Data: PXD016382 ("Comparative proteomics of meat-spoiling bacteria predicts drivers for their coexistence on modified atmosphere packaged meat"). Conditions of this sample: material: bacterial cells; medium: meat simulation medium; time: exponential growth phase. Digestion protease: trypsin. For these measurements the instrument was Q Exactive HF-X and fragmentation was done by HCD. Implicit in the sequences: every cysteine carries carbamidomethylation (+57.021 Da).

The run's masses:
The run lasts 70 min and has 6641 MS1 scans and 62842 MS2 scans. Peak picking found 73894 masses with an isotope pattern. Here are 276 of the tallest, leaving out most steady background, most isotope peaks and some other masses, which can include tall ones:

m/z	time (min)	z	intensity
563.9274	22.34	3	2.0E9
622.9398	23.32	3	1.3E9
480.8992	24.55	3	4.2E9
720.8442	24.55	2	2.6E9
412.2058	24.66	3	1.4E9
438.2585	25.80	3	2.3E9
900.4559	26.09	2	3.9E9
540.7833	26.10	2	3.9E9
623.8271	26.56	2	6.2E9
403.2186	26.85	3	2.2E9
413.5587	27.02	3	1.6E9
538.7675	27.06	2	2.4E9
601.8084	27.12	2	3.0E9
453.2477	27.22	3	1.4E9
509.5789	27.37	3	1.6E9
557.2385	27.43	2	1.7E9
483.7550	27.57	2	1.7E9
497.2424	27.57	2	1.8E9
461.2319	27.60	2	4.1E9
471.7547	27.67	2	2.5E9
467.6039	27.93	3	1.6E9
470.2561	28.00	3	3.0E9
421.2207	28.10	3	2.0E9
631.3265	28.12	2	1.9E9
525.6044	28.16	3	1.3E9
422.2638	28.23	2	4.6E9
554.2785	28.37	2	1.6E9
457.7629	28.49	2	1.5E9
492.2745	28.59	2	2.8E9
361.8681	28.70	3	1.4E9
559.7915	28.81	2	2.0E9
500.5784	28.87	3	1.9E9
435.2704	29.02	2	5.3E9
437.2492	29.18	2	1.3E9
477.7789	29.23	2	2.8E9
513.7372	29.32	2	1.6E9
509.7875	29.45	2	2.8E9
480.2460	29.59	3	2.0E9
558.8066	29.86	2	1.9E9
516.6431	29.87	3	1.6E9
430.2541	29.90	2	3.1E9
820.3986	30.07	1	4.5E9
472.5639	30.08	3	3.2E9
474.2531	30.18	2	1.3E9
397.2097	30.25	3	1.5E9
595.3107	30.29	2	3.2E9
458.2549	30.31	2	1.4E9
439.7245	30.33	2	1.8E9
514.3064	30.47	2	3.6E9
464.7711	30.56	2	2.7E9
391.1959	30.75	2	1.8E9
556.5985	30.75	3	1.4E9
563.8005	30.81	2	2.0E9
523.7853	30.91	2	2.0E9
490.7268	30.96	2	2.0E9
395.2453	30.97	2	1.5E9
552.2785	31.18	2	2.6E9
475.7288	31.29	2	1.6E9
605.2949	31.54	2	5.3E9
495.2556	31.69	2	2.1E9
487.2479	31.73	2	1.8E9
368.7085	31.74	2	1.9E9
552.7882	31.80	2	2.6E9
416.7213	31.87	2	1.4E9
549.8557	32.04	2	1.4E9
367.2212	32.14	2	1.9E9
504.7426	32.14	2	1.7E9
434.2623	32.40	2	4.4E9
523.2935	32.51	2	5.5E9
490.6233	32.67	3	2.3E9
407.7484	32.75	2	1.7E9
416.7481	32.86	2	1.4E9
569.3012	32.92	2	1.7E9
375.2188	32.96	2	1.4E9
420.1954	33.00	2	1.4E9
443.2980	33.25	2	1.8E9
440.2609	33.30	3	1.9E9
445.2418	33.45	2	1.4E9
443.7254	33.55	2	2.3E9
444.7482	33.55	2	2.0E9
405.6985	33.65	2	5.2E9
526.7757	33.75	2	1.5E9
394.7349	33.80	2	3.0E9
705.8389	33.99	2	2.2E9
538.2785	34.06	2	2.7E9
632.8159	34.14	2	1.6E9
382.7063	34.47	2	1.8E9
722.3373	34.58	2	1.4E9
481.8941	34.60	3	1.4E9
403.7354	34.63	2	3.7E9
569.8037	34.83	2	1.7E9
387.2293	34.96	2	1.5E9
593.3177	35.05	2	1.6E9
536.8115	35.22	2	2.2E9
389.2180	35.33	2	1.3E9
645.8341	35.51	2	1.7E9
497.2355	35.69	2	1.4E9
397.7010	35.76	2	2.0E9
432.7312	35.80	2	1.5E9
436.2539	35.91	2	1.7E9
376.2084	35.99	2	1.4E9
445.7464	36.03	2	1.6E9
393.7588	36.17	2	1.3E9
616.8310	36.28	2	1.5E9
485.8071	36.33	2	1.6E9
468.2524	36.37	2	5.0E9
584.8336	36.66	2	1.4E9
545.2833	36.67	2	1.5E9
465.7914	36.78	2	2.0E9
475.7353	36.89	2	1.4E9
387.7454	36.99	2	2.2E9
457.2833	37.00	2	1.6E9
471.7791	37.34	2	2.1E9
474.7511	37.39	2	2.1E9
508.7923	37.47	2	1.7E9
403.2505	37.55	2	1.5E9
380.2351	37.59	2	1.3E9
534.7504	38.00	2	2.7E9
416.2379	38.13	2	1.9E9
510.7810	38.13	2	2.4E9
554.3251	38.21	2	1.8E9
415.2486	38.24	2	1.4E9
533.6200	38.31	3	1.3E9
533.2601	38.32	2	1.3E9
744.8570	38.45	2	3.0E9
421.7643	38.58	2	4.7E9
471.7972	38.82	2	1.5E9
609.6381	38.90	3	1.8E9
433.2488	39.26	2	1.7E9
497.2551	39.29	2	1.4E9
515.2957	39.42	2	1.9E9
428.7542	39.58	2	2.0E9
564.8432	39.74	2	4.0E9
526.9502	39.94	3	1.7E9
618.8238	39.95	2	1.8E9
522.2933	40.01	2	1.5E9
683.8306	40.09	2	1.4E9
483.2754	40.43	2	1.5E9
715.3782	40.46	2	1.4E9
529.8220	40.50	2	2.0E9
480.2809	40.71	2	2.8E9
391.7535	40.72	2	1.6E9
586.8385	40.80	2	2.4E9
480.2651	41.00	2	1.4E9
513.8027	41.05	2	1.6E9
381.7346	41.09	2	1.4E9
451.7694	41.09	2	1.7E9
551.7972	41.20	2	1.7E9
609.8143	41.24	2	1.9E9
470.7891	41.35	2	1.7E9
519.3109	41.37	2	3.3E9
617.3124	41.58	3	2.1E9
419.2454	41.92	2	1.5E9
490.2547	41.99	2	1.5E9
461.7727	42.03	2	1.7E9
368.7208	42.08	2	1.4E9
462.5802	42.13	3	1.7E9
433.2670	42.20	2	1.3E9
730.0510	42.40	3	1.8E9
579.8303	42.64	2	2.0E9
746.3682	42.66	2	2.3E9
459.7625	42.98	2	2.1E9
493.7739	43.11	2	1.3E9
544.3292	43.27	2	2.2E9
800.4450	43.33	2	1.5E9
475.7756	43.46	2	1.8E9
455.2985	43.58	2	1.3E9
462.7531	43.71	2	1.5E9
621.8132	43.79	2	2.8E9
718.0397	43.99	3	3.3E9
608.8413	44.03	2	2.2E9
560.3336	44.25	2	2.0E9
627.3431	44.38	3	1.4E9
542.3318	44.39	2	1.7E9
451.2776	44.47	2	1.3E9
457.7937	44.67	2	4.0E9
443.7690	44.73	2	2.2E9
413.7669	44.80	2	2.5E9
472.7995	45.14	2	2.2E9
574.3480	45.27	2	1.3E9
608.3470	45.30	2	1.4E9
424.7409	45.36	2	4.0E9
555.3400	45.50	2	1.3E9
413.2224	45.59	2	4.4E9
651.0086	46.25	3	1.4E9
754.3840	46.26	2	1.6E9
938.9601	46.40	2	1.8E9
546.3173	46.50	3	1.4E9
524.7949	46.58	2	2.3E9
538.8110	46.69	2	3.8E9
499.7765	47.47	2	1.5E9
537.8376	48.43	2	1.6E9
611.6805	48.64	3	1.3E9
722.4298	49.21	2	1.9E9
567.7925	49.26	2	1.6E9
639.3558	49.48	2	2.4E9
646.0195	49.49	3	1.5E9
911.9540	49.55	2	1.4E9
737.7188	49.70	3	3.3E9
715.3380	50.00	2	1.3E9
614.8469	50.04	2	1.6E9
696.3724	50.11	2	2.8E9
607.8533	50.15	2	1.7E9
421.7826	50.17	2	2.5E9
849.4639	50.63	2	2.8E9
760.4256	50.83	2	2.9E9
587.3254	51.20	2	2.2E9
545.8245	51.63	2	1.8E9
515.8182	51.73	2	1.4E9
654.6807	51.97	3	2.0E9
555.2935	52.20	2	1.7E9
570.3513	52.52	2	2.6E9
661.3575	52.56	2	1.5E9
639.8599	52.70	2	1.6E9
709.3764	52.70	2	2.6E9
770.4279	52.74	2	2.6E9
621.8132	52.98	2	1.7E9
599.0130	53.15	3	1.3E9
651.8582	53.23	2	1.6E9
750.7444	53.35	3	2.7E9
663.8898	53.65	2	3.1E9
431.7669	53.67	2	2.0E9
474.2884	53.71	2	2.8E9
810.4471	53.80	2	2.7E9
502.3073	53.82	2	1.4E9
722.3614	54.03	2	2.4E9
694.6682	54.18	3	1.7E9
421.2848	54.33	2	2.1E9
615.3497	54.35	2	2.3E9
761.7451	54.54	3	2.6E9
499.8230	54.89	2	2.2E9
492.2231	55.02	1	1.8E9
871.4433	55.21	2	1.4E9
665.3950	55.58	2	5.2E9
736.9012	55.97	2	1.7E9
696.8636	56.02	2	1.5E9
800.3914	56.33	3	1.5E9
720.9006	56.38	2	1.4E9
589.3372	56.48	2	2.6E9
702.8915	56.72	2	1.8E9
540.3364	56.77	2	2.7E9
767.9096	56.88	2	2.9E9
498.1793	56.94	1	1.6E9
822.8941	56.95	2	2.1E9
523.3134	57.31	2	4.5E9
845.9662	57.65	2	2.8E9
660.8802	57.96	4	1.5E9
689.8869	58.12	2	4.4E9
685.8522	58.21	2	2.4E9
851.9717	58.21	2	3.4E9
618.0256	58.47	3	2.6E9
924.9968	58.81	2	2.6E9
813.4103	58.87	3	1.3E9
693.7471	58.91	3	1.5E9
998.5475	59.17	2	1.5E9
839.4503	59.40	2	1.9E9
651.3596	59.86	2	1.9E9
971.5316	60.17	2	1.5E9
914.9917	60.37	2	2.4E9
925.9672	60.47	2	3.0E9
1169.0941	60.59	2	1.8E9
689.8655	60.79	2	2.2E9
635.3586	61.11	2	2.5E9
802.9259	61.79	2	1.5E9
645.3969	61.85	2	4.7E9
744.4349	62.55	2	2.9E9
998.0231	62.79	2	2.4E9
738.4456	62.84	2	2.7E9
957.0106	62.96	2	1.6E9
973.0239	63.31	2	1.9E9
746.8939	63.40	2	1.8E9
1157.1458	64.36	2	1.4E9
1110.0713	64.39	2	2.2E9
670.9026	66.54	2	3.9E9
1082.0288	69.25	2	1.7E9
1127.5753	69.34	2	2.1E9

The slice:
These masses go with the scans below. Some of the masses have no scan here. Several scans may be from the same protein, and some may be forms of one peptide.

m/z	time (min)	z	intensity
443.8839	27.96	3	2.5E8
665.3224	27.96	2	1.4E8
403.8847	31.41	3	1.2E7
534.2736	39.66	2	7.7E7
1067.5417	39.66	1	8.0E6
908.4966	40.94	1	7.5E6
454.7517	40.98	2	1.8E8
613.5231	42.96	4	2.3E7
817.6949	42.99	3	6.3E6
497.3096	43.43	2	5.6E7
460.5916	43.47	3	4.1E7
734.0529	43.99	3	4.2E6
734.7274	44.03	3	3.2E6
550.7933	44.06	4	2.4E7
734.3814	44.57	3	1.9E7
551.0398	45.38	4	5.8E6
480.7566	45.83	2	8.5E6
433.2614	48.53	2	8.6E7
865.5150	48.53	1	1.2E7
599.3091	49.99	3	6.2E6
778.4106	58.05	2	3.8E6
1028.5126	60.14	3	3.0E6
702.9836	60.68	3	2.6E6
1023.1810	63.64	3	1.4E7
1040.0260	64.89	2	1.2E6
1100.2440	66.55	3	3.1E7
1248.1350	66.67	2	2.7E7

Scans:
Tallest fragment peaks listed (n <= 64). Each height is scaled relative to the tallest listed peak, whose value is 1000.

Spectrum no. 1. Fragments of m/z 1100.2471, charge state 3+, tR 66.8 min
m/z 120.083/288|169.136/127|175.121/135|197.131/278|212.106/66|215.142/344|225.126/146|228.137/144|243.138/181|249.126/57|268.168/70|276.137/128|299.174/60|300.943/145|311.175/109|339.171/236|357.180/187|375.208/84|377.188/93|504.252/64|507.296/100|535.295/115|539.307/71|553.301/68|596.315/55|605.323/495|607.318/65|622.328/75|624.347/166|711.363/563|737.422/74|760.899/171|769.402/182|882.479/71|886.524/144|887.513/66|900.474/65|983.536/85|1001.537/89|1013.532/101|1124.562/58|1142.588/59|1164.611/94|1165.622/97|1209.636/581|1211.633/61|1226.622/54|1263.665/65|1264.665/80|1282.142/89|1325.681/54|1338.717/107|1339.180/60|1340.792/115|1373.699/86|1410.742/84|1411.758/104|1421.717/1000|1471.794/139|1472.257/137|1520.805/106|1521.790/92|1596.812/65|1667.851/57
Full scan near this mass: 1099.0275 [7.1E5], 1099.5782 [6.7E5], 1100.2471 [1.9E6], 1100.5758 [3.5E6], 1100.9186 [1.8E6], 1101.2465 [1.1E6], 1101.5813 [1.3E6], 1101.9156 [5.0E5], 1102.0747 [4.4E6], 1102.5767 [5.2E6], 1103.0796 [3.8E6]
Proposed sequence: EINPVALQNYLTFQFVPDPETLTENIHR, 99%
Protein: asparagine synthase (glutamine-hydrolyzing) (asnB, A0AAW9JPU1)
Fragment matches: 120.083 (immonium F), 169.136 (internal PV-CO), 175.121 (y1), 197.131 (internal PV), 212.106 (internal NP), 215.142 (a2), 225.126 (b2-H2O), 228.137 (internal IN), 243.138 (b2), 249.126 (internal TF), 268.168 (internal PVA), 276.137 (internal FQ), 311.175 (internal NPV), 339.171 (b3-H2O), 357.180 (b3), 375.208 (internal QFV), 377.188 (internal TFQ), 535.295 (b5-H2O), 539.307 (y4), 553.301 (b5), 596.315 (y10-H2O++), 605.323 (y10++), 607.318 (b6-NH3), 624.347 (b6), 711.363 (y12++), 737.422 (b7), 760.899 (y13++), 769.402 (y6), 882.479 (y7), 983.536 (y8), 1013.532 (y17-H2O++), 1124.562 (b10-H2O), 1142.588 (b10), 1209.636 (y10), 1338.717 (b12-H2O), 1373.699 (y23++), 1421.717 (y12), 1471.794 (y25++), 1520.805 (y13), 1667.851 (y14)

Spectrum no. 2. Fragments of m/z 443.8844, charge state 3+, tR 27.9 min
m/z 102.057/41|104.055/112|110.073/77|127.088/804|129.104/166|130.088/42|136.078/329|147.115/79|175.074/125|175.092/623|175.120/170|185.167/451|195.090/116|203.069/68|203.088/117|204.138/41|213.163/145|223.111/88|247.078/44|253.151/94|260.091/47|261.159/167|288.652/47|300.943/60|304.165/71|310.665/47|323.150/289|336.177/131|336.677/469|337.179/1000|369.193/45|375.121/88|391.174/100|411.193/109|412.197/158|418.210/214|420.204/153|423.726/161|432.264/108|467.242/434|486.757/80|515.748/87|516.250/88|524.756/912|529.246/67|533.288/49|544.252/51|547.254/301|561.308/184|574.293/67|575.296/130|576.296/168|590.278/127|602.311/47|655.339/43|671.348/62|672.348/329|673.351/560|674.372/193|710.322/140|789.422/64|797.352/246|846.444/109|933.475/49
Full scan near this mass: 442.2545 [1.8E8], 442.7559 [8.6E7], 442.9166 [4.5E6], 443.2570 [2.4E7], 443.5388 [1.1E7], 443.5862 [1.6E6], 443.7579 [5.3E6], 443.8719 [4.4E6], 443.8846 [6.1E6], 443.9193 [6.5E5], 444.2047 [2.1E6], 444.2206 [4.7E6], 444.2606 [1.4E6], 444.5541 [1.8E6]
Proposed sequence: GHQPLSYENER, 99%
Protein: asparagine synthase (glutamine-hydrolyzing) (asnB, A0AAW9JPU1)
Fragment matches: 102.057 (immonium E), 110.073 (immonium H), 136.078 (immonium Y), 175.120 (y1), 195.090 (b2), 304.165 (y2), 310.665 (b6++), 323.150 (b3), 418.210 (y3), 420.204 (b4), 529.246 (y4-H2O), 533.288 (b5), 547.254 (y4), 602.311 (b6-H2O), 710.322 (y5), 797.352 (y6)

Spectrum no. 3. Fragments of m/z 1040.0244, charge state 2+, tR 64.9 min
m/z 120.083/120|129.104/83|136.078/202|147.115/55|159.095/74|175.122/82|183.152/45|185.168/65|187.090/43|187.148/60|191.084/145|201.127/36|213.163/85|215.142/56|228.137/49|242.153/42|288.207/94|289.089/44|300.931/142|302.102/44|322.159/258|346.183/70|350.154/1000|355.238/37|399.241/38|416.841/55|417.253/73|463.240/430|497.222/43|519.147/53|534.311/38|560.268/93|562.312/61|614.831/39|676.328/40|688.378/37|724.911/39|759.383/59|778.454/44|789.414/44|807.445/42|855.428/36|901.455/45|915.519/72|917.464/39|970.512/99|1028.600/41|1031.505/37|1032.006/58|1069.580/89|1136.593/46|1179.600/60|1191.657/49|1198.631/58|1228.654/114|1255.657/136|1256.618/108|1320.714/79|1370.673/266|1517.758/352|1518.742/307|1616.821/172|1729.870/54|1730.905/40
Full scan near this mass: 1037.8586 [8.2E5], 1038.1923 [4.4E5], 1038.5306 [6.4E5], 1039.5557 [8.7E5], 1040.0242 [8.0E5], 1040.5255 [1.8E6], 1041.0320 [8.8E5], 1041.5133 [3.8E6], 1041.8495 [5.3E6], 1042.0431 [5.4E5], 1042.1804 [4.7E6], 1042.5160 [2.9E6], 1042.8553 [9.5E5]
Proposed sequence: YWIVFN(deam)GEVYNYIELR, 99%
Protein: asparagine synthase (glutamine-hydrolyzing) (asnB, A0AAW9JPU1)
Fragment matches: 120.083 (immonium F), 136.078 (immonium Y), 159.095 (immonium W), 175.122 (y1), 185.168 (internal IV-CO), 213.163 (internal IV), 288.207 (y2), 302.102 (internal N(deam)GE), 322.159 (a2), 350.154 (b2), 399.241 (y3-H2O), 417.253 (y3), 463.240 (b3), 534.311 (a4), 562.312 (b4), 759.383 (y12++), 807.445 (y6), 970.512 (y7), 1031.505 (p-NH3++), 1032.006 (p-NH3++ isotope), 1069.580 (y8), 1198.631 (y9), 1255.657 (y10), 1370.673 (y11), 1517.758 (y12), 1616.821 (y13)

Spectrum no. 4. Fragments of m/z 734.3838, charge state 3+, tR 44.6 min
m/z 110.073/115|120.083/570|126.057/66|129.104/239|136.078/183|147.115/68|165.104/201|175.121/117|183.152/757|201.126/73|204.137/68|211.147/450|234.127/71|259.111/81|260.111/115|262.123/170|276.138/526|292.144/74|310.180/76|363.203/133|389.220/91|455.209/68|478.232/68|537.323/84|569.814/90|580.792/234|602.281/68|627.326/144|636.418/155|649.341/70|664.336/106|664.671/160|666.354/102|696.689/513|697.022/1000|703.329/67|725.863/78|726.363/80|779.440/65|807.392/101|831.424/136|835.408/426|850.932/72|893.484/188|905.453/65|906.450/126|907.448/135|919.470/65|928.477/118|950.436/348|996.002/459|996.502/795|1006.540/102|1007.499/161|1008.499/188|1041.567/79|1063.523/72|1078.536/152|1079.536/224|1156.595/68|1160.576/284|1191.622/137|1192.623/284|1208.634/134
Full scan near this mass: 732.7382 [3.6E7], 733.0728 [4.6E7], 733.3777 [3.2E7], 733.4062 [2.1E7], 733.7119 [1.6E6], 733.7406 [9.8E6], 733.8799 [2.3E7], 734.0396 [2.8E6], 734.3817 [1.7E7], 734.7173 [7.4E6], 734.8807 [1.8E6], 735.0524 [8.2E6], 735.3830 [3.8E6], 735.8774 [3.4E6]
Proposed sequence: LPPGHYFTKPLN(deam)GEMEITR, 90%
Protein: asparagine synthase (glutamine-hydrolyzing) (asnB, A0AAW9JPU1)
Fragment matches: 110.073 (immonium H), 120.083 (immonium F), 136.078 (immonium Y), 175.121 (y1), 183.152 (a2), 211.147 (b2), 292.144 (internal PGH), 455.209 (internal PGHY), 569.814 (b10++), 580.792 (y10++), 602.281 (internal PGHYF), 649.341 (y5), 664.336 (y17+++), 664.671 (y17+++ isotope), 696.689 (y18+++), 697.022 (y18+++ isotope), 703.329 (internal PGHYFT), 835.408 (y7), 950.436 (y8), 996.002 (y17++), 996.502 (y17++ isotope), 1041.567 (b9), 1063.523 (y9), 1160.576 (y10)

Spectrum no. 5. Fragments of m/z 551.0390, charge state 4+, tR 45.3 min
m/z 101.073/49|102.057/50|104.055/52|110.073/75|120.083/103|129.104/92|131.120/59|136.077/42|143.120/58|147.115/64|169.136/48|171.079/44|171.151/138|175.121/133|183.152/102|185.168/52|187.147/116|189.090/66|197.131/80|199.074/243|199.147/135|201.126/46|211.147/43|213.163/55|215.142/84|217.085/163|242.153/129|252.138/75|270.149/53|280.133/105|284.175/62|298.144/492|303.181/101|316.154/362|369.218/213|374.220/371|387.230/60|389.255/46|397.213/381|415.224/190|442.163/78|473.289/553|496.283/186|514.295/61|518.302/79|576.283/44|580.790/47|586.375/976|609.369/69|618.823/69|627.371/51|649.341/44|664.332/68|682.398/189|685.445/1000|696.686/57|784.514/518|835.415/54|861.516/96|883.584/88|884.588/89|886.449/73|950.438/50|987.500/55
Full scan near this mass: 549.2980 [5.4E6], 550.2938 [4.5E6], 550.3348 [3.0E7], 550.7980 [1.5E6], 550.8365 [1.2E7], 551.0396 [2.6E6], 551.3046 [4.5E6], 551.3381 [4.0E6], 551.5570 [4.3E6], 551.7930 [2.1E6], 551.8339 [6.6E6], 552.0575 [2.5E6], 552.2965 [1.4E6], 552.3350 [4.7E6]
Same neutral mass as scan 4, in a different charge state. Recurring here: scan 4's b2, y1, y5, y7, y8, y10++, y17+++ and y18+++.
Proposed sequence: LPPGHYFTKPLN(deam)GEMEITR, 90%
Protein: asparagine synthase (glutamine-hydrolyzing) (asnB, A0AAW9JPU1)
Fragment matches: 102.057 (immonium E), 104.055 (immonium M), 110.073 (immonium H), 120.083 (immonium F), 136.077 (immonium Y), 175.121 (y1), 183.152 (a2), 211.147 (b2), 389.255 (y3), 518.302 (y4), 580.790 (y10++), 649.341 (y5), 664.332 (y17+++), 696.686 (y18+++), 835.415 (y7), 950.438 (y8), 987.500 (y17-NH3++)

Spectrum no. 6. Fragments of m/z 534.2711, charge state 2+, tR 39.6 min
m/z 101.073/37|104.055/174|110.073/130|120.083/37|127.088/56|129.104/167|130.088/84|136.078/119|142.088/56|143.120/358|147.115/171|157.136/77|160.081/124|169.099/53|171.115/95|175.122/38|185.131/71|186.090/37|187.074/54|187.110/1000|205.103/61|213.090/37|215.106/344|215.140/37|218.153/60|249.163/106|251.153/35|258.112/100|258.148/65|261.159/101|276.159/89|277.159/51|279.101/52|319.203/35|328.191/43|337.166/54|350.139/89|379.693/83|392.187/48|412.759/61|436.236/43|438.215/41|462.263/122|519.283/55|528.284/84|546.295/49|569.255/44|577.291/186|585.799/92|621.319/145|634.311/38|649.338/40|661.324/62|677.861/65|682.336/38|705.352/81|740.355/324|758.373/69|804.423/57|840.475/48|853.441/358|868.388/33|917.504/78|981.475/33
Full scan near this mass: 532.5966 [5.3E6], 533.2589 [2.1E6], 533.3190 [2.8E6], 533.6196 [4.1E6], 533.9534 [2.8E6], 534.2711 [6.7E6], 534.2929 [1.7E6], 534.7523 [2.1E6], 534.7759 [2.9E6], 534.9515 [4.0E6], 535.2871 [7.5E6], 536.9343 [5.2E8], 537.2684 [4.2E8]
Proposed sequence: DVLYDSVEK, 90%
Protein: asparagine synthase (glutamine-hydrolyzing) (asnB, A0AAW9JPU1)
Fragment matches: 129.104 (y1-H2O), 130.088 (y1-NH3), 136.078 (immonium Y), 147.115 (y1), 187.110 (a2), 215.106 (b2), 249.163 (internal LY-CO), 258.148 (y2-H2O), 276.159 (y2), 277.159 (internal LY), 279.101 (internal YD), 328.191 (b3), 392.187 (internal LYD), 462.263 (y4), 577.291 (y5), 740.355 (y6), 853.441 (y7)
Another precursor seems to contribute: MTAQHILVADEATAK (3+, m/z 533.62): 218.153 (y2), 319.203 (y3), 519.283 (y5), 569.255 (b5), 634.311 (y6), 705.352 (y7), 804.423 (y8), 917.504 (y9)

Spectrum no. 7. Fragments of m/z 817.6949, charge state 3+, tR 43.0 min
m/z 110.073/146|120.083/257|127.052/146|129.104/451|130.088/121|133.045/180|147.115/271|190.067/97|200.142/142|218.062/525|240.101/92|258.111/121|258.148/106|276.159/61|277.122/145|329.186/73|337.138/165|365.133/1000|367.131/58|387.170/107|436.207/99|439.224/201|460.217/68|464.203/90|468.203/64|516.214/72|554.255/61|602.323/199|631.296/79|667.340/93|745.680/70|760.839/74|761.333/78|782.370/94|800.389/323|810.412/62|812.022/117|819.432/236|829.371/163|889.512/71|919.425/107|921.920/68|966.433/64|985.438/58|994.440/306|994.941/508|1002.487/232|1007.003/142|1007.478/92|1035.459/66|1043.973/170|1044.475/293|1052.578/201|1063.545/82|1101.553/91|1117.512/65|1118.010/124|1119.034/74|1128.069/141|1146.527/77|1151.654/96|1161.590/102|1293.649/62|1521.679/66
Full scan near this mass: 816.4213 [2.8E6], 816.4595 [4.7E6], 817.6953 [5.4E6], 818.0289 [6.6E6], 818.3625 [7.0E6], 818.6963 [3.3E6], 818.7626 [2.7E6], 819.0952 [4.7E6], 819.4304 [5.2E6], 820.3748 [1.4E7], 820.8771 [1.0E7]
Proposed sequence: CGFVGCIHGSDLNDHDLDYEK, 99%
Protein: asparagine synthase (glutamine-hydrolyzing) (asnB, A0AAW9JPU1)
Fragment matches: 110.073 (immonium H), 120.083 (immonium F), 129.104 (y1-H2O), 130.088 (y1-NH3), 133.045 (a1), 147.115 (y1), 190.067 (a2), 218.062 (b2), 258.148 (y2-H2O), 276.159 (y2), 337.138 (a3), 365.133 (b3), 436.207 (a4), 439.224 (y3), 460.217 (y7++), 464.203 (b4), 554.255 (y4), 631.296 (y10++), 667.340 (y5), 760.839 (y13++), 782.370 (y6), 812.022 (p-NH3+++), 829.371 (y14++), 919.425 (y7), 985.438 (y17-H2O++), 994.440 (y17++), 994.941 (y17++ isotope), 1035.459 (y18-NH3++), 1043.973 (y18++), 1044.475 (y18++ isotope), 1117.512 (y19++), 1118.010 (y19++ isotope)

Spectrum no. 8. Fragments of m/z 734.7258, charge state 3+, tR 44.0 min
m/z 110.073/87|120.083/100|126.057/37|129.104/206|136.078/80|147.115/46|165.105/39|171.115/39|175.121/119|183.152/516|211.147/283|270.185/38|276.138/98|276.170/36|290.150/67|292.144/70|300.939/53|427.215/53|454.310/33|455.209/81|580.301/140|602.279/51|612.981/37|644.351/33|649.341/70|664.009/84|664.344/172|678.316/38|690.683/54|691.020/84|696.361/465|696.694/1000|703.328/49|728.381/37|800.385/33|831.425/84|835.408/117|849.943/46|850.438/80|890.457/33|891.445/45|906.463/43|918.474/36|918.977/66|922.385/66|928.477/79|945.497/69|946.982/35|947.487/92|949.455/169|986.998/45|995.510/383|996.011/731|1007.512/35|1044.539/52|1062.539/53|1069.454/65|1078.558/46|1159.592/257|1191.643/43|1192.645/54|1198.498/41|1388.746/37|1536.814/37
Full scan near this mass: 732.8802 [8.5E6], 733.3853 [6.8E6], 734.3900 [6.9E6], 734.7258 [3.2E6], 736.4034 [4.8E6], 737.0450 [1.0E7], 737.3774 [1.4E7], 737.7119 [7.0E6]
Proposed sequence: LPPGHYFTKPLNGEMEITR selected as M+2, 99%
Protein: asparagine synthase (glutamine-hydrolyzing) (asnB, A0AAW9JPU1)
Fragment matches: 110.073 (immonium H), 120.083 (immonium F), 136.078 (immonium Y), 175.121 (y1), 183.152 (a2), 211.147 (b2), 276.170 (y2), 292.144 (internal PGH), 455.209 (internal PGHY), 580.301 (y10++), 602.279 (internal PGHYF), 644.351 (y11++), 649.341 (y5), 664.009 (y17+++), 664.344 (y17+++ isotope), 696.361 (y18+++), 696.694 (y18+++ isotope), 703.328 (internal PGHYFT), 728.381 (p-NH3+++), 835.408 (y7), 849.943 (y14++), 850.438 (y14++ isotope), 906.463 (b16++), 918.474 (y15++), 918.977 (y15++ isotope), 946.982 (y16++), 947.487 (y16++ isotope), 949.455 (y8), 986.998 (y17-NH3++), 995.510 (y17++), 996.011 (y17++ isotope), 1062.539 (y9), 1159.592 (y10), 1388.746 (y12)

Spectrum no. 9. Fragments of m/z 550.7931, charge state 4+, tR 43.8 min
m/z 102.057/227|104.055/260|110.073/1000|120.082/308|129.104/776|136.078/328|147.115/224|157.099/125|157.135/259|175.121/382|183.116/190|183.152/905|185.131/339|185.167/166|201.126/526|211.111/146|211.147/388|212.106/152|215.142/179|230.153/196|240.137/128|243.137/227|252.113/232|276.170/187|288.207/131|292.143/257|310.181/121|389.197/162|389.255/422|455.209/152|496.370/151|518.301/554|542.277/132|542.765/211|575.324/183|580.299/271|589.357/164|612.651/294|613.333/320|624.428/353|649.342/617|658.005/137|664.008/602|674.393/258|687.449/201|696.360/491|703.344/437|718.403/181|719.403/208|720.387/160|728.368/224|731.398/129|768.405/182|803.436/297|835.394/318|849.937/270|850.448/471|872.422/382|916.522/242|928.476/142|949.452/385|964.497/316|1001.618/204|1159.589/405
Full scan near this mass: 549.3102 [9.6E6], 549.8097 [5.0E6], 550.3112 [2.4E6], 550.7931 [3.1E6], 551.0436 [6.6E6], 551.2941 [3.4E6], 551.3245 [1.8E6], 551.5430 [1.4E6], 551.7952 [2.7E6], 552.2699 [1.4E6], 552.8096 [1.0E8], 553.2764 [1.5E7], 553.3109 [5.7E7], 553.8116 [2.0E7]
Compared with scan 5, this peptide measures about 0.98 Da lighter. Recurring here: that scan's b2, y1, y3, y4 and y5. Shifted by that mass, divided by the ion's charge: scan 5's y8 to 949.452, y10++ to 580.299, y17+++ to 664.008, y18+++ to 696.360.
Proposed sequence: LPPGHYFTKPLNGEMEITR, 99%
Protein: asparagine synthase (glutamine-hydrolyzing) (asnB, A0AAW9JPU1)
Fragment matches: 102.057 (immonium E), 104.055 (immonium M), 110.073 (immonium H), 120.082 (immonium F), 136.078 (immonium Y), 175.121 (y1), 183.152 (a2), 211.147 (b2), 215.142 (internal IT), 230.153 (internal TK), 243.137 (internal EI), 276.170 (y2), 292.143 (internal PGH), 389.197 (internal PPGH), 389.255 (y3), 455.209 (internal PGHY), 518.301 (y4), 580.299 (y10++), 612.651 (y15+++), 649.342 (y5), 664.008 (y17+++), 696.360 (y18+++), 768.405 (y13++), 849.937 (y14++), 949.452 (y8), 1159.589 (y10)

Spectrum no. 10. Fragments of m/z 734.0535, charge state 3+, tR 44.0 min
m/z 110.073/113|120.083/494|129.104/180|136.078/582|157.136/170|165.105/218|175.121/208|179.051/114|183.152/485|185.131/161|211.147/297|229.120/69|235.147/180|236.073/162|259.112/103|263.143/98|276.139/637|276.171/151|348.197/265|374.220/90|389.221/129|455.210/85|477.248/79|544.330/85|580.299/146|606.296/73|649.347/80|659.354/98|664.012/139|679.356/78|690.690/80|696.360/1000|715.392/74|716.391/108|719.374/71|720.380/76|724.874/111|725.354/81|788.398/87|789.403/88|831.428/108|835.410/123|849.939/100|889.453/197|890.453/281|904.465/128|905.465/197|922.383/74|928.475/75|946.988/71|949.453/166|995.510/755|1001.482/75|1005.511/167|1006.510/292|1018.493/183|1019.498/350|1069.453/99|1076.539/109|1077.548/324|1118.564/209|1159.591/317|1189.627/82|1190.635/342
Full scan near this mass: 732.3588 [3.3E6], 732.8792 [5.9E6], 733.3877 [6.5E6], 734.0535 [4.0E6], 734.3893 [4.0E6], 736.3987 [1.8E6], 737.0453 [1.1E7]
Same neutral mass as scan 9, at another charge and at about the same time. The peaks in common include that scan's y2, y5, y8, y10, y10++, y14++, y17+++ and y18+++.
Proposed sequence: LPPGHYFTKPLNGEMEITR, 99%
Protein: asparagine synthase (glutamine-hydrolyzing) (asnB, A0AAW9JPU1)
Fragment matches: 110.073 (immonium H), 120.083 (immonium F), 136.078 (immonium Y), 175.121 (y1), 183.152 (a2), 211.147 (b2), 276.171 (y2), 455.210 (internal PGHY), 580.299 (y10++), 649.347 (y5), 664.012 (y17+++), 696.360 (y18+++), 835.410 (y7), 849.939 (y14++), 946.988 (y16++), 949.453 (y8), 995.510 (y17++), 1159.591 (y10)

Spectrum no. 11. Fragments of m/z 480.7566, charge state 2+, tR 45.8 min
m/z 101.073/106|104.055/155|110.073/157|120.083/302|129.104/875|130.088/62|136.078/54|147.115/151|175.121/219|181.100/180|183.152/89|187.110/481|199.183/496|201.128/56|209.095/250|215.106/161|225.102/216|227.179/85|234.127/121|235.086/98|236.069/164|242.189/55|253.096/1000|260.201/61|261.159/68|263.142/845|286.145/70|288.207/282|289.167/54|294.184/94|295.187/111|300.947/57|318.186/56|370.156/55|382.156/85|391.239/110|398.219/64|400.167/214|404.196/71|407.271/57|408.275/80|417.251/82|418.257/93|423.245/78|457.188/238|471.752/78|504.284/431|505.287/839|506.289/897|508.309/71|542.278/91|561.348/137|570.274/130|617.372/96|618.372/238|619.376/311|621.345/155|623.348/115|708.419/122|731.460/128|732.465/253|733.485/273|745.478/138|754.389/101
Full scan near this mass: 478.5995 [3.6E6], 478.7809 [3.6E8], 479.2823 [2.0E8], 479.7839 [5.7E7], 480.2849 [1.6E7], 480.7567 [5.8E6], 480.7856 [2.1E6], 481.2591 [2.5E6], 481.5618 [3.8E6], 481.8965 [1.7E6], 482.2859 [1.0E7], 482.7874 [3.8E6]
Proposed sequence: DHFGIKPF, 99%
Protein: asparagine synthase (glutamine-hydrolyzing) (asnB, A0AAW9JPU1)
Fragment matches: 110.073 (immonium H), 120.083 (immonium F), 225.102 (a2), 235.086 (b2-H2O), 253.096 (b2), 263.142 (y2), 318.186 (internal FGI), 382.156 (b3-H2O), 391.239 (y3), 398.219 (b7++), 400.167 (b3), 423.245 (y7++), 457.188 (b4), 471.752 (p-H2O++), 542.278 (a5), 561.348 (y5), 570.274 (b5), 708.419 (y6)

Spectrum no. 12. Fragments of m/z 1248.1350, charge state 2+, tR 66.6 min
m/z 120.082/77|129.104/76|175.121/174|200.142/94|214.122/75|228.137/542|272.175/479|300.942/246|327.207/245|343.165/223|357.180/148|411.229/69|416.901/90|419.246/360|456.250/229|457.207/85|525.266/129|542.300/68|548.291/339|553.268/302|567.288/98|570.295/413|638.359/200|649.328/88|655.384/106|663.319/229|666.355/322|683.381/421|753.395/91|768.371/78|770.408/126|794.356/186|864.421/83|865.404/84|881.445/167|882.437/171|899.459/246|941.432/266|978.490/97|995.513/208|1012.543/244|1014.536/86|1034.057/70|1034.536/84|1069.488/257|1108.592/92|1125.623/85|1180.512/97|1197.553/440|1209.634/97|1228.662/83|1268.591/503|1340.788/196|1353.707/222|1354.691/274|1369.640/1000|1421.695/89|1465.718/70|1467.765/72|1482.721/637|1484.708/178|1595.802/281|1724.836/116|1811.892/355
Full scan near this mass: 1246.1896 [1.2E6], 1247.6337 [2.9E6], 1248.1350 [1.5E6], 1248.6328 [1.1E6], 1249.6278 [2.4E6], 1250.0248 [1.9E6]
Proposed sequence: LNVENISEIITAQQFMDEFPR selected as M+1, 90%
Protein: asparagine synthase (glutamine-hydrolyzing) (asnB, A0AAW9JPU1)
Fragment matches: 120.082 (immonium F), 175.121 (y1), 200.142 (a2), 214.122 (internal NV), 228.137 (b2), 272.175 (y2), 327.207 (b3), 343.165 (internal NVE), 357.180 (internal ENI), 419.246 (y3), 456.250 (b4), 457.207 (internal NVEN), 542.300 (a5), 548.291 (y4), 553.268 (b5-NH3), 570.295 (b5), 655.384 (a6), 663.319 (y5), 666.355 (b6-NH3), 683.381 (b6), 753.395 (b7-NH3), 770.408 (b7), 794.356 (y6), 881.445 (b8-H2O), 882.437 (b8-NH3), 899.459 (b8), 941.432 (y7), 995.513 (b9-NH3), 1012.543 (b9), 1069.488 (y8), 1108.592 (b10-NH3), 1125.623 (b10), 1197.553 (y9), 1268.591 (y10), 1369.640 (y11), 1482.721 (y12), 1595.802 (y13), 1811.892 (y15)

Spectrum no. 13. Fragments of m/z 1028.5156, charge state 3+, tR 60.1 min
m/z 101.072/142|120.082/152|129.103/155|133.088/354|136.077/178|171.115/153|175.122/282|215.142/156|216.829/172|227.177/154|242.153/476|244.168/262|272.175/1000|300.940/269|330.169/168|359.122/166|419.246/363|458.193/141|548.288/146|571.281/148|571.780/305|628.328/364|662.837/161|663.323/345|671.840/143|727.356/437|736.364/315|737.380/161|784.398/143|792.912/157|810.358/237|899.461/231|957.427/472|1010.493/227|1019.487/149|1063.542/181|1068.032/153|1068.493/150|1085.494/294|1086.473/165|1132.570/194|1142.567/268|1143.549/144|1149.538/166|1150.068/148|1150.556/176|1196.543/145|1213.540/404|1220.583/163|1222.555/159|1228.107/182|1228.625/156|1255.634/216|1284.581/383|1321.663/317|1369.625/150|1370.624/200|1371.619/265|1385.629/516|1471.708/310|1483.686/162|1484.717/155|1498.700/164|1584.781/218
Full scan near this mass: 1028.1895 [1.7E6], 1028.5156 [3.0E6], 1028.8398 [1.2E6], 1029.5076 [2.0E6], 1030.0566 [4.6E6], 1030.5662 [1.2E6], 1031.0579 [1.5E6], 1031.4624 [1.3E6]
Proposed sequence: ETADRLNVENISEIITAQQFM(ox)DEFPR selected as M+1, 99%
Protein: asparagine synthase (glutamine-hydrolyzing) (asnB, A0AAW9JPU1)
Fragment matches: 101.072 (immonium Q), 120.082 (immonium F), 175.122 (y1), 215.142 (internal IT), 227.177 (internal II), 272.175 (y2), 330.169 (internal ISE), 419.246 (y3), 548.288 (y4), 571.780 (b10++), 628.328 (b11++), 662.837 (b12-H2O++), 663.323 (b12-NH3++), 671.840 (b12++), 727.356 (b13-H2O++), 736.364 (b13++), 784.398 (b14-NH3++), 792.912 (b14++), 810.358 (y6), 899.461 (b8), 957.427 (y7), 1010.493 (b9-H2O), 1019.487 (y17-NH3++), 1063.542 (b19++), 1085.494 (y8), 1142.567 (b10), 1149.538 (y9-CH4SO), 1213.540 (y9), 1220.583 (y10-CH4SO), 1255.634 (b11), 1284.581 (y10), 1385.629 (y11), 1471.708 (b13), 1498.700 (y12), 1584.781 (b14)

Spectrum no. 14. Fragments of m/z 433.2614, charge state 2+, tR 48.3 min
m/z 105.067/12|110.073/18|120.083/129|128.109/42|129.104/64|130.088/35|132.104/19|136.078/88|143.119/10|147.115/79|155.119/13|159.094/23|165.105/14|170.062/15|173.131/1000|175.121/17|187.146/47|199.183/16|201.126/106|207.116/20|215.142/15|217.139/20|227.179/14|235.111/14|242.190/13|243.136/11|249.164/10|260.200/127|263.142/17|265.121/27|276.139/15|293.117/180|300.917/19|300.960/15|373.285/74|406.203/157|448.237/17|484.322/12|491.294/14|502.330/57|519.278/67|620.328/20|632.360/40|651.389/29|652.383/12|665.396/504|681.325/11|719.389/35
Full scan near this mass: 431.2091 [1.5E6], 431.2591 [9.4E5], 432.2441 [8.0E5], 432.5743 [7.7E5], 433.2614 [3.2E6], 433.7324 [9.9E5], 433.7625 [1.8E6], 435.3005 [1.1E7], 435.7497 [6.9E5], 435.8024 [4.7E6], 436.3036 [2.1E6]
Proposed sequence: SIYEILK, 99%
Protein: asparagine synthase (glutamine-hydrolyzing) (asnB, A0AAW9JPU1)
Fragment matches: 129.104 (y1-H2O), 130.088 (y1-NH3), 136.078 (immonium Y), 147.115 (y1), 173.131 (a2), 199.183 (internal IL-CO), 201.126 (b2), 215.142 (internal EI-CO), 227.179 (internal IL), 242.190 (y2-H2O), 243.136 (internal EI), 260.200 (y2), 265.121 (internal YE-CO), 293.117 (internal YE), 373.285 (y3), 406.203 (internal IYE), 484.322 (y4-H2O), 502.330 (y4), 665.396 (y5)
Another precursor seems to contribute: FSIAWSR (2+, m/z 433.73): 175.121 (y1), 235.111 (b2), 448.237 (y3), 519.278 (y4), 632.360 (y5), 719.389 (y6)

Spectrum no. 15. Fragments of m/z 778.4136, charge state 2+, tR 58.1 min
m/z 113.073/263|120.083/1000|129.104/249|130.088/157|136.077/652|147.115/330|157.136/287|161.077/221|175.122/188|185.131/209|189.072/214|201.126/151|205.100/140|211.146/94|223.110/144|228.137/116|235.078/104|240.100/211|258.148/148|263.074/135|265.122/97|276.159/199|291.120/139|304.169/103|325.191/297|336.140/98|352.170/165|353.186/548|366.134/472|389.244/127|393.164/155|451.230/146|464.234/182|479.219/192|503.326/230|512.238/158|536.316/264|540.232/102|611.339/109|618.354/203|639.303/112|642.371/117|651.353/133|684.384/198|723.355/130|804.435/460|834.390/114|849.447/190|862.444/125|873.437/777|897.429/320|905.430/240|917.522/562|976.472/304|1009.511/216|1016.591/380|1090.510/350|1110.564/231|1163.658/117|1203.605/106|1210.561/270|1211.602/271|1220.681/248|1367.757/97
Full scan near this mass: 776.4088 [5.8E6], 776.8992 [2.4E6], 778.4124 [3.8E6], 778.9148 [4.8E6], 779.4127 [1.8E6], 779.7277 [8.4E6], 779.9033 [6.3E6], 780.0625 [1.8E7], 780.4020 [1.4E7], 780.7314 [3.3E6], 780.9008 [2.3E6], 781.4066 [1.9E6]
Proposed sequence: GMFGFVIWDKVEK, 99%
Protein: asparagine synthase (glutamine-hydrolyzing) (asnB, A0AAW9JPU1)
Fragment matches: 120.083 (immonium F), 129.104 (y1-H2O), 130.088 (y1-NH3), 147.115 (y1), 161.077 (a2), 189.072 (b2), 258.148 (y2-H2O), 276.159 (y2), 304.169 (internal GFV), 336.140 (b3), 352.170 (internal FGF), 393.164 (b4), 503.326 (y4), 512.238 (a5), 540.232 (b5), 618.354 (y5), 639.303 (b6), 684.384 (y11++), 804.435 (y6), 917.522 (y7), 1016.591 (y8), 1163.658 (y9), 1220.681 (y10), 1367.757 (y11)

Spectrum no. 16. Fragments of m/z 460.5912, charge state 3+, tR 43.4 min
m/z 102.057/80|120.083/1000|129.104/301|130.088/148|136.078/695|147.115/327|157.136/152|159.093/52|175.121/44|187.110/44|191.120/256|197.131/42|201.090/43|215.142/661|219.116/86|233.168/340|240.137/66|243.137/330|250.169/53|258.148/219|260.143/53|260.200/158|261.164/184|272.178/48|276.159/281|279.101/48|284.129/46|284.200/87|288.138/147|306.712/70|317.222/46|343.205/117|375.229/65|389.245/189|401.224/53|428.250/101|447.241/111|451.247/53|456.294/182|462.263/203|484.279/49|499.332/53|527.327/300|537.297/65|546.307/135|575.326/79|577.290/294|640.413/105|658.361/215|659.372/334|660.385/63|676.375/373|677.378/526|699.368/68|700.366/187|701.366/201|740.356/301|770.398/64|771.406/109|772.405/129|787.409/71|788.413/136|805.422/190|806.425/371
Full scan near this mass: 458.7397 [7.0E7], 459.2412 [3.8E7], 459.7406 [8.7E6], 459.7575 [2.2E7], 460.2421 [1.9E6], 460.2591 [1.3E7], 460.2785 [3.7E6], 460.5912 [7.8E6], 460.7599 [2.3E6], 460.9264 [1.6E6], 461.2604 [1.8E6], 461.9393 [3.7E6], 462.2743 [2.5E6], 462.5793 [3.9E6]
Against scan 6, the neutral mass is about 312.22 Da heavier. Recurring here: that scan's y1, y2, y4, y5 and y6. Shifted by that mass: that scan's b2 to 527.327 (b5 here), b3 to 640.413 (b6 here).
Proposed sequence: AIKDVLYDSVEK, 99%
Protein: asparagine synthase (glutamine-hydrolyzing) (asnB, A0AAW9JPU1)
Fragment matches: 102.057 (immonium E), 129.104 (y1-H2O), 130.088 (y1-NH3), 136.078 (immonium Y), 147.115 (y1), 157.136 (a2), 258.148 (y2-H2O), 276.159 (y2), 343.205 (internal KDV), 375.229 (y3), 451.247 (b8-NH3++), 462.263 (y4), 499.332 (a5), 527.327 (b5), 577.290 (y5), 640.413 (b6), 740.356 (y6)

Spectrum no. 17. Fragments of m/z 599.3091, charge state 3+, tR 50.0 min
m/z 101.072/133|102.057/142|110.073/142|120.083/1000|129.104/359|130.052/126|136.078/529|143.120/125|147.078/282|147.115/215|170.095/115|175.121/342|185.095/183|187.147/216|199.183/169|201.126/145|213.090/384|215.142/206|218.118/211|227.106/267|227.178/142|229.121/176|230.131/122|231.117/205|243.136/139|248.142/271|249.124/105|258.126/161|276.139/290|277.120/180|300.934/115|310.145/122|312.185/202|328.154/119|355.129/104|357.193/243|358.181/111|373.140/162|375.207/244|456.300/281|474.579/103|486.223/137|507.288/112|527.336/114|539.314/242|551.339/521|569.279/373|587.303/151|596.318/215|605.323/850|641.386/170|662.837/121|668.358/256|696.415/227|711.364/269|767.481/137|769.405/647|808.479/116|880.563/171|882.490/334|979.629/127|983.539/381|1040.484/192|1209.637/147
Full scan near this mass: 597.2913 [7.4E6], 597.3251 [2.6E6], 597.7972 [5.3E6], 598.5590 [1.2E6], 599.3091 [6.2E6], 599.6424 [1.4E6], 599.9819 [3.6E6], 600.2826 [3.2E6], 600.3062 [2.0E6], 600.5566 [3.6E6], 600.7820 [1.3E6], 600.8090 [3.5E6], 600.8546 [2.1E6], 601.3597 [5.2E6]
Relative to scan 1, this peptide measures about 1502.81 Da lighter. Shared peaks include that scan's y1, y4, y6, y7, y8, y10, y10++ and y12++.
Proposed sequence: QFVPDPETLTENIHR, 99%
Protein: asparagine synthase (glutamine-hydrolyzing) (asnB, A0AAW9JPU1)
Fragment matches: 101.072 (a1), 102.057 (immonium E), 110.073 (immonium H), 120.083 (immonium F), 175.121 (y1), 185.095 (internal PD-CO), 187.147 (internal TL-CO), 213.090 (internal PD), 215.142 (internal TL), 227.106 (internal PE), 248.142 (a2), 258.126 (b2-H2O), 276.139 (b2), 310.145 (internal PDP), 312.185 (y2), 328.154 (internal PET), 357.193 (b3-H2O), 358.181 (b3-NH3), 375.207 (b3), 474.579 (y12+++), 539.314 (y4), 569.279 (b5-H2O), 596.318 (y10-H2O++), 605.323 (y10++), 662.837 (y11++), 668.358 (y5), 711.364 (y12++), 769.405 (y6), 882.490 (y7), 983.539 (y8), 1209.637 (y10)

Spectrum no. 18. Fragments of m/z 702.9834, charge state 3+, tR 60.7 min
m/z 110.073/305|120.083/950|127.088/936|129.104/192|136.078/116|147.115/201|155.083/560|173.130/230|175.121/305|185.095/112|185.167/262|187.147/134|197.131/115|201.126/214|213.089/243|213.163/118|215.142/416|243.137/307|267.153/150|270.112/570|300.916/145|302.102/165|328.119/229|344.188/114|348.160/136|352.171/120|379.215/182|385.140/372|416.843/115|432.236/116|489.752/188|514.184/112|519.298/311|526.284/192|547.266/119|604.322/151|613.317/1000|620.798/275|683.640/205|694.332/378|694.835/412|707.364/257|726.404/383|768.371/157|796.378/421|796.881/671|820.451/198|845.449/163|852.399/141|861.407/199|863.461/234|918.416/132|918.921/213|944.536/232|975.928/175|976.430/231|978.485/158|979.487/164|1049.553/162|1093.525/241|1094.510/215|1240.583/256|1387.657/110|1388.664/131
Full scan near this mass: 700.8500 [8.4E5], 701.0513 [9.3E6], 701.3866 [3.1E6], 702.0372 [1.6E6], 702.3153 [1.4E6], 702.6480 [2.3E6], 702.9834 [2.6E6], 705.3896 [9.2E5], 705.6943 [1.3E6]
Proposed sequence: GPDDEGFFFDDHISFGFR selected as M+2, 99%
Protein: asparagine synthase (glutamine-hydrolyzing) (asnB, A0AAW9JPU1)
Fragment matches: 110.073 (immonium H), 120.083 (immonium F), 127.088 (a2), 155.083 (b2), 173.130 (internal IS-CO), 175.121 (y1), 185.095 (internal PD-CO), 201.126 (internal IS), 213.089 (internal PD), 270.112 (b3), 302.102 (internal DEG), 328.119 (internal PDD), 352.171 (internal GFF), 379.215 (y3), 385.140 (b4), 432.236 (y7++), 489.752 (y8++), 514.184 (b5), 526.284 (y4), 547.266 (y9++), 613.317 (y5), 620.798 (y10++), 694.332 (y11++), 694.835 (y11++ isotope), 726.404 (y6), 796.378 (y13++), 796.881 (y13++ isotope), 845.449 (y7-H2O), 863.461 (y7), 918.416 (y15++), 918.921 (y15++ isotope), 975.928 (y16++), 976.430 (y16++ isotope), 978.485 (y8), 979.487 (y8 isotope), 1093.525 (y9), 1240.583 (y10), 1387.657 (y11), 1388.664 (y11 isotope)

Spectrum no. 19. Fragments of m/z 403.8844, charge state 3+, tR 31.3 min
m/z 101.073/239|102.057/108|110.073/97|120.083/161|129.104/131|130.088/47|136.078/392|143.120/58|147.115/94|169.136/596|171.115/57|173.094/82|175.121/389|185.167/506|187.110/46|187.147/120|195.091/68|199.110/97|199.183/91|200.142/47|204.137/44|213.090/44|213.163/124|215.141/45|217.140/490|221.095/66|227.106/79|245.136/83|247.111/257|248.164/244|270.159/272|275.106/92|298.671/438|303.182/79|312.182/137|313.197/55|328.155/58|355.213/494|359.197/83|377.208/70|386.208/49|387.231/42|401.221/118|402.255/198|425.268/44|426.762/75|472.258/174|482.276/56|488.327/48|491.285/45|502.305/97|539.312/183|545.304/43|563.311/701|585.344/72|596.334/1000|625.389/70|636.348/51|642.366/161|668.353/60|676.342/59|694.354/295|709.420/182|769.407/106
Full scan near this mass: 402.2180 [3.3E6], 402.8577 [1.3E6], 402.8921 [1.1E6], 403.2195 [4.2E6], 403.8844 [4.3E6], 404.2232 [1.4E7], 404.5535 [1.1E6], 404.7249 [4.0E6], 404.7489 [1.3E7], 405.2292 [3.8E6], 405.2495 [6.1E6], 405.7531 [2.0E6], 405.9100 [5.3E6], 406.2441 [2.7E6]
Against scan 17, this peptide measures about 586.27 Da lighter. The peaks in common include that scan's y1, y2, y4, y5 and y6.
Proposed sequence: PETLTENIHR, 90%
Protein: asparagine synthase (glutamine-hydrolyzing) (asnB, A0AAW9JPU1)
Fragment matches: 102.057 (immonium E), 110.073 (immonium H), 175.121 (y1), 199.110 (a2), 227.106 (b2), 270.159 (y4++), 312.182 (y2), 328.155 (b3), 425.268 (y3), 539.312 (y4), 668.353 (y5), 769.407 (y6)

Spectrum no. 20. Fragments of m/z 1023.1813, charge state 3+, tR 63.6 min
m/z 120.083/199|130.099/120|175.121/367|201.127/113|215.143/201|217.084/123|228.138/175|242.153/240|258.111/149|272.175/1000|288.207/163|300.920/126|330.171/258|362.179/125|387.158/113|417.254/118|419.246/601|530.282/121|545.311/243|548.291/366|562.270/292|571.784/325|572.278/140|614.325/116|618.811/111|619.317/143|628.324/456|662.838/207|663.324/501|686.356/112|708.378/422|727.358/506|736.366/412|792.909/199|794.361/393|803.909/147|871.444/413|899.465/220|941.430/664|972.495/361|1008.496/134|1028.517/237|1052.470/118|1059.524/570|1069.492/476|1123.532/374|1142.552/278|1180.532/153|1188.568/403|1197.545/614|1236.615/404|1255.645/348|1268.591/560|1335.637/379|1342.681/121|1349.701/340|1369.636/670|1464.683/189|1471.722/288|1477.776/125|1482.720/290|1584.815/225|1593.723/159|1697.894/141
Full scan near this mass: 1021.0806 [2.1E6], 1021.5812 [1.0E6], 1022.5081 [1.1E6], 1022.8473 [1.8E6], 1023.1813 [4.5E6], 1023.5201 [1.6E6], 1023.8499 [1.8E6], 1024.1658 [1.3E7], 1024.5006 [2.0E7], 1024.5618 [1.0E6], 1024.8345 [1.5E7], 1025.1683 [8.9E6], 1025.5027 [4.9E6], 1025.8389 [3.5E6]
Proposed sequence: ETADRLNVENISEIITAQQFMDEFPR selected as M+1, 90%
Protein: asparagine synthase (glutamine-hydrolyzing) (asnB, A0AAW9JPU1)
Fragment matches: 120.083 (immonium F), 175.121 (y1), 201.127 (internal IS), 215.143 (internal IT), 217.084 (internal SE), 228.138 (internal LN), 272.175 (y2), 330.171 (internal ISE), 419.246 (y3), 530.282 (y4-H2O), 548.291 (y4), 571.784 (b10++), 619.317 (b11-H2O++), 628.324 (b11++), 662.838 (b12-H2O++), 663.324 (b12-NH3++), 686.356 (b6), 727.358 (b13-H2O++), 736.366 (b13++), 792.909 (b14++), 794.361 (y6), 899.465 (b8), 941.430 (y7), 1028.517 (b9), 1052.470 (y8-NH3), 1069.492 (y8), 1142.552 (b10), 1180.532 (y9-NH3), 1197.545 (y9), 1255.645 (b11), 1268.591 (y10), 1342.681 (b12), 1369.636 (y11), 1471.722 (b13), 1482.720 (y12), 1584.815 (b14), 1697.894 (b15)

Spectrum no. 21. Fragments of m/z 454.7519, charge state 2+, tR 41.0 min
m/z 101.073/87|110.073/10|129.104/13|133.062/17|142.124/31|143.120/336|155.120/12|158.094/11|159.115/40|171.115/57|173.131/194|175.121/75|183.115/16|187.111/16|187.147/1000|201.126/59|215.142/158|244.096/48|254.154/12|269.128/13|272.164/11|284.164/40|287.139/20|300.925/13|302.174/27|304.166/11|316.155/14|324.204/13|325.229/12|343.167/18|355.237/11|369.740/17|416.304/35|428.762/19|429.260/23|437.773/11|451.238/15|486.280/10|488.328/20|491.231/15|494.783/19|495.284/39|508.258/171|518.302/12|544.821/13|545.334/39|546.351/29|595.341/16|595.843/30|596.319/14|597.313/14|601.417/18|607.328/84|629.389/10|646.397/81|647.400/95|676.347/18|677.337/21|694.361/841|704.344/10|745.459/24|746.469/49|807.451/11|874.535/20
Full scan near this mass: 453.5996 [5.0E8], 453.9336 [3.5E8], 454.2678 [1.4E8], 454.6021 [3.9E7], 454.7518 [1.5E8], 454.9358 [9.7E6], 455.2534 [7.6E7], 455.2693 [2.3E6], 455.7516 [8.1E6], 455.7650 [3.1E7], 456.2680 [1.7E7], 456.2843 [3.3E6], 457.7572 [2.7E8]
Proposed sequence: TISVGFER, 99%
Protein: asparagine synthase (glutamine-hydrolyzing) (asnB, A0AAW9JPU1)
Fragment matches: 158.094 (y1-NH3), 159.115 (internal SV-CO), 173.131 (internal IS-CO), 175.121 (y1), 183.115 (internal IS-H2O), 187.111 (internal SV), 187.147 (a2), 201.126 (internal IS), 215.142 (b2), 284.164 (b3-H2O), 287.139 (y2-NH3), 302.174 (b3), 304.166 (y2), 451.238 (y3), 491.231 (y4-NH3), 508.258 (y4), 607.328 (y5), 676.347 (y6-H2O), 677.337 (y6-NH3), 694.361 (y6), 807.451 (y7)

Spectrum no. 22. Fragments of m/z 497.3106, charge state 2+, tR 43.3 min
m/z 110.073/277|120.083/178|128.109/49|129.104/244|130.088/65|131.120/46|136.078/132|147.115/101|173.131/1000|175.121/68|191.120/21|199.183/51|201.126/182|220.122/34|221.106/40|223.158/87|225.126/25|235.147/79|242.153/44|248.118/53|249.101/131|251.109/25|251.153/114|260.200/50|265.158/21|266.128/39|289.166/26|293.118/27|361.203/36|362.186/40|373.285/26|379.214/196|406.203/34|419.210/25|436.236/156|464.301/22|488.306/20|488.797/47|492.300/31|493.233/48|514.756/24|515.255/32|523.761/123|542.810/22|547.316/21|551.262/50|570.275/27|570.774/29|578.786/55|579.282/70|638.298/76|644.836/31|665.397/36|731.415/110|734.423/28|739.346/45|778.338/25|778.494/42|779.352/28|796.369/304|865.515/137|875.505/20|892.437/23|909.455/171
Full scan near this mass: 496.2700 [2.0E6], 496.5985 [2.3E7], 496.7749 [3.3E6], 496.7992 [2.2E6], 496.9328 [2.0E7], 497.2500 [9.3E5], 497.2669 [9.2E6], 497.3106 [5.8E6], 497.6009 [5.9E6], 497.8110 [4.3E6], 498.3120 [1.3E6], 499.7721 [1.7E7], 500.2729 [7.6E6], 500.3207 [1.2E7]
Relative to scan 14, the neutral mass is about 128.10 Da heavier. The peaks in common include scan 14's y1, y2, y3 and y5.
Proposed sequence: KSIYEILK, 90%
Protein: asparagine synthase (glutamine-hydrolyzing) (asnB, A0AAW9JPU1)
Fragment matches: 129.104 (y1-H2O), 130.088 (y1-NH3), 136.078 (immonium Y), 147.115 (y1), 260.200 (y2), 373.285 (y3), 488.306 (p-H2O++), 488.797 (p-NH3++), 665.397 (y5), 734.423 (b6), 865.515 (y7)
Another precursor seems to contribute: SLIQHLGTSDFNR (3+, m/z 496.60): 175.121 (y1), 201.126 (b2), 289.166 (y2), 436.236 (y3), 551.262 (y4), 638.298 (y5), 739.346 (y6), 796.369 (y7), 909.455 (y8)

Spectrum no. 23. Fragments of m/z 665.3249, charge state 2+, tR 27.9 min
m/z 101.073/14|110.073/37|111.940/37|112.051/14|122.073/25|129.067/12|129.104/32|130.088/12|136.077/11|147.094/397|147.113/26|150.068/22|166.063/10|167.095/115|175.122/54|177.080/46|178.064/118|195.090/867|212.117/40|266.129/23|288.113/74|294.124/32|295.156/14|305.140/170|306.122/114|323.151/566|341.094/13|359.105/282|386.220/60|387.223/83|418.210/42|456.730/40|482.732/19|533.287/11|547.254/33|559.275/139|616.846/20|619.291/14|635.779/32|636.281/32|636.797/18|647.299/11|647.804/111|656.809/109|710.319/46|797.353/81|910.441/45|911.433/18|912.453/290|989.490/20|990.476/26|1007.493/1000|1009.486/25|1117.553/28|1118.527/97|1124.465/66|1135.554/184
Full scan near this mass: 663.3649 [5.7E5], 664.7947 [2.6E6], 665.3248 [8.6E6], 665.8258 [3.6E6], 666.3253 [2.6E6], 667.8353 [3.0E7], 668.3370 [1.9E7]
The same neutral mass as scan 2, at another charge and at about the same time. Recurring here: scan 2's b2, b3, b5, y1, y3, y4, y5 and y6.
Proposed sequence: GHQPLSYENER, 99%
Protein: asparagine synthase (glutamine-hydrolyzing) (asnB, A0AAW9JPU1)
Fragment matches: 101.073 (immonium Q), 110.073 (immonium H), 136.077 (immonium Y), 167.095 (a2), 175.122 (y1), 177.080 (b2-H2O), 195.090 (b2), 266.129 (internal HQ), 295.156 (a3), 305.140 (b3-H2O), 306.122 (b3-NH3), 323.151 (b3), 418.210 (y3), 533.287 (b5), 547.254 (y4), 559.275 (y9-H2O++), 656.809 (p-NH3++), 710.319 (y5), 797.353 (y6), 910.441 (y7), 989.490 (y8-H2O), 1007.493 (y8), 1118.527 (y9-NH3), 1135.554 (y9)

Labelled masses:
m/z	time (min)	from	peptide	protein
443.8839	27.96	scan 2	GHQPLSYENER	asnB
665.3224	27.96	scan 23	GHQPLSYENER	asnB
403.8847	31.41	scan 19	PETLTENIHR	asnB
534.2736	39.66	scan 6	DVLYDSVEK	asnB
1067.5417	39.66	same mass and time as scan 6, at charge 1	DVLYDSVEK	asnB
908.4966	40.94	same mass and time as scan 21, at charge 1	TISVGFER	asnB
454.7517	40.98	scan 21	TISVGFER	asnB
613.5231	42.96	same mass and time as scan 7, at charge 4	CGFVGCIHGSDLNDHDLDYEK	asnB
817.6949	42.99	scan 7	CGFVGCIHGSDLNDHDLDYEK	asnB
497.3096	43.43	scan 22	KSIYEILK	asnB
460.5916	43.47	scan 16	AIKDVLYDSVEK	asnB
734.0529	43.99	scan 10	LPPGHYFTKPLNGEMEITR	asnB
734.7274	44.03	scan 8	LPPGHYFTKPLNGEMEITR selected as M+2	asnB
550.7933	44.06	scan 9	LPPGHYFTKPLNGEMEITR	asnB
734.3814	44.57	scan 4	LPPGHYFTKPLN(deam)GEMEITR	asnB
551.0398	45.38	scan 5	LPPGHYFTKPLN(deam)GEMEITR	asnB
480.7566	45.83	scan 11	DHFGIKPF	asnB
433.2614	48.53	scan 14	SIYEILK	asnB
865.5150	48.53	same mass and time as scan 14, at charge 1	SIYEILK	asnB
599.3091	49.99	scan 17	QFVPDPETLTENIHR	asnB
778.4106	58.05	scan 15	GMFGFVIWDKVEK	asnB
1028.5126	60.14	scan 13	ETADRLNVENISEIITAQQFM(ox)DEFPR selected as M+1	asnB
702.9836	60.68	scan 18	GPDDEGFFFDDHISFGFR selected as M+2	asnB
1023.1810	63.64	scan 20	ETADRLNVENISEIITAQQFMDEFPR selected as M+1	asnB
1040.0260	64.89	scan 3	YWIVFN(deam)GEVYNYIELR	asnB
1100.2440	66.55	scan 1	EINPVALQNYLTFQFVPDPETLTENIHR	asnB
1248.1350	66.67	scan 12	LNVENISEIITAQQFMDEFPR selected as M+1	asnB

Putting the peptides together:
- Scans 1, 2, 3, 4, 5, 6, 7, 8, 9, 10, 11, 12, 13, 14, 15, 16, 17, 18, 19, 20, 21, 22 and 23: 17 peptides of asparagine synthase (glutamine-hydrolyzing) (asnB, A0AAW9JPU1). These scans cover residues 2-22, 35-52, 62-88, 124-136, 143-150, 166-173, 176-222, 241-252, 286-293 and 304-329 of its 631 residues.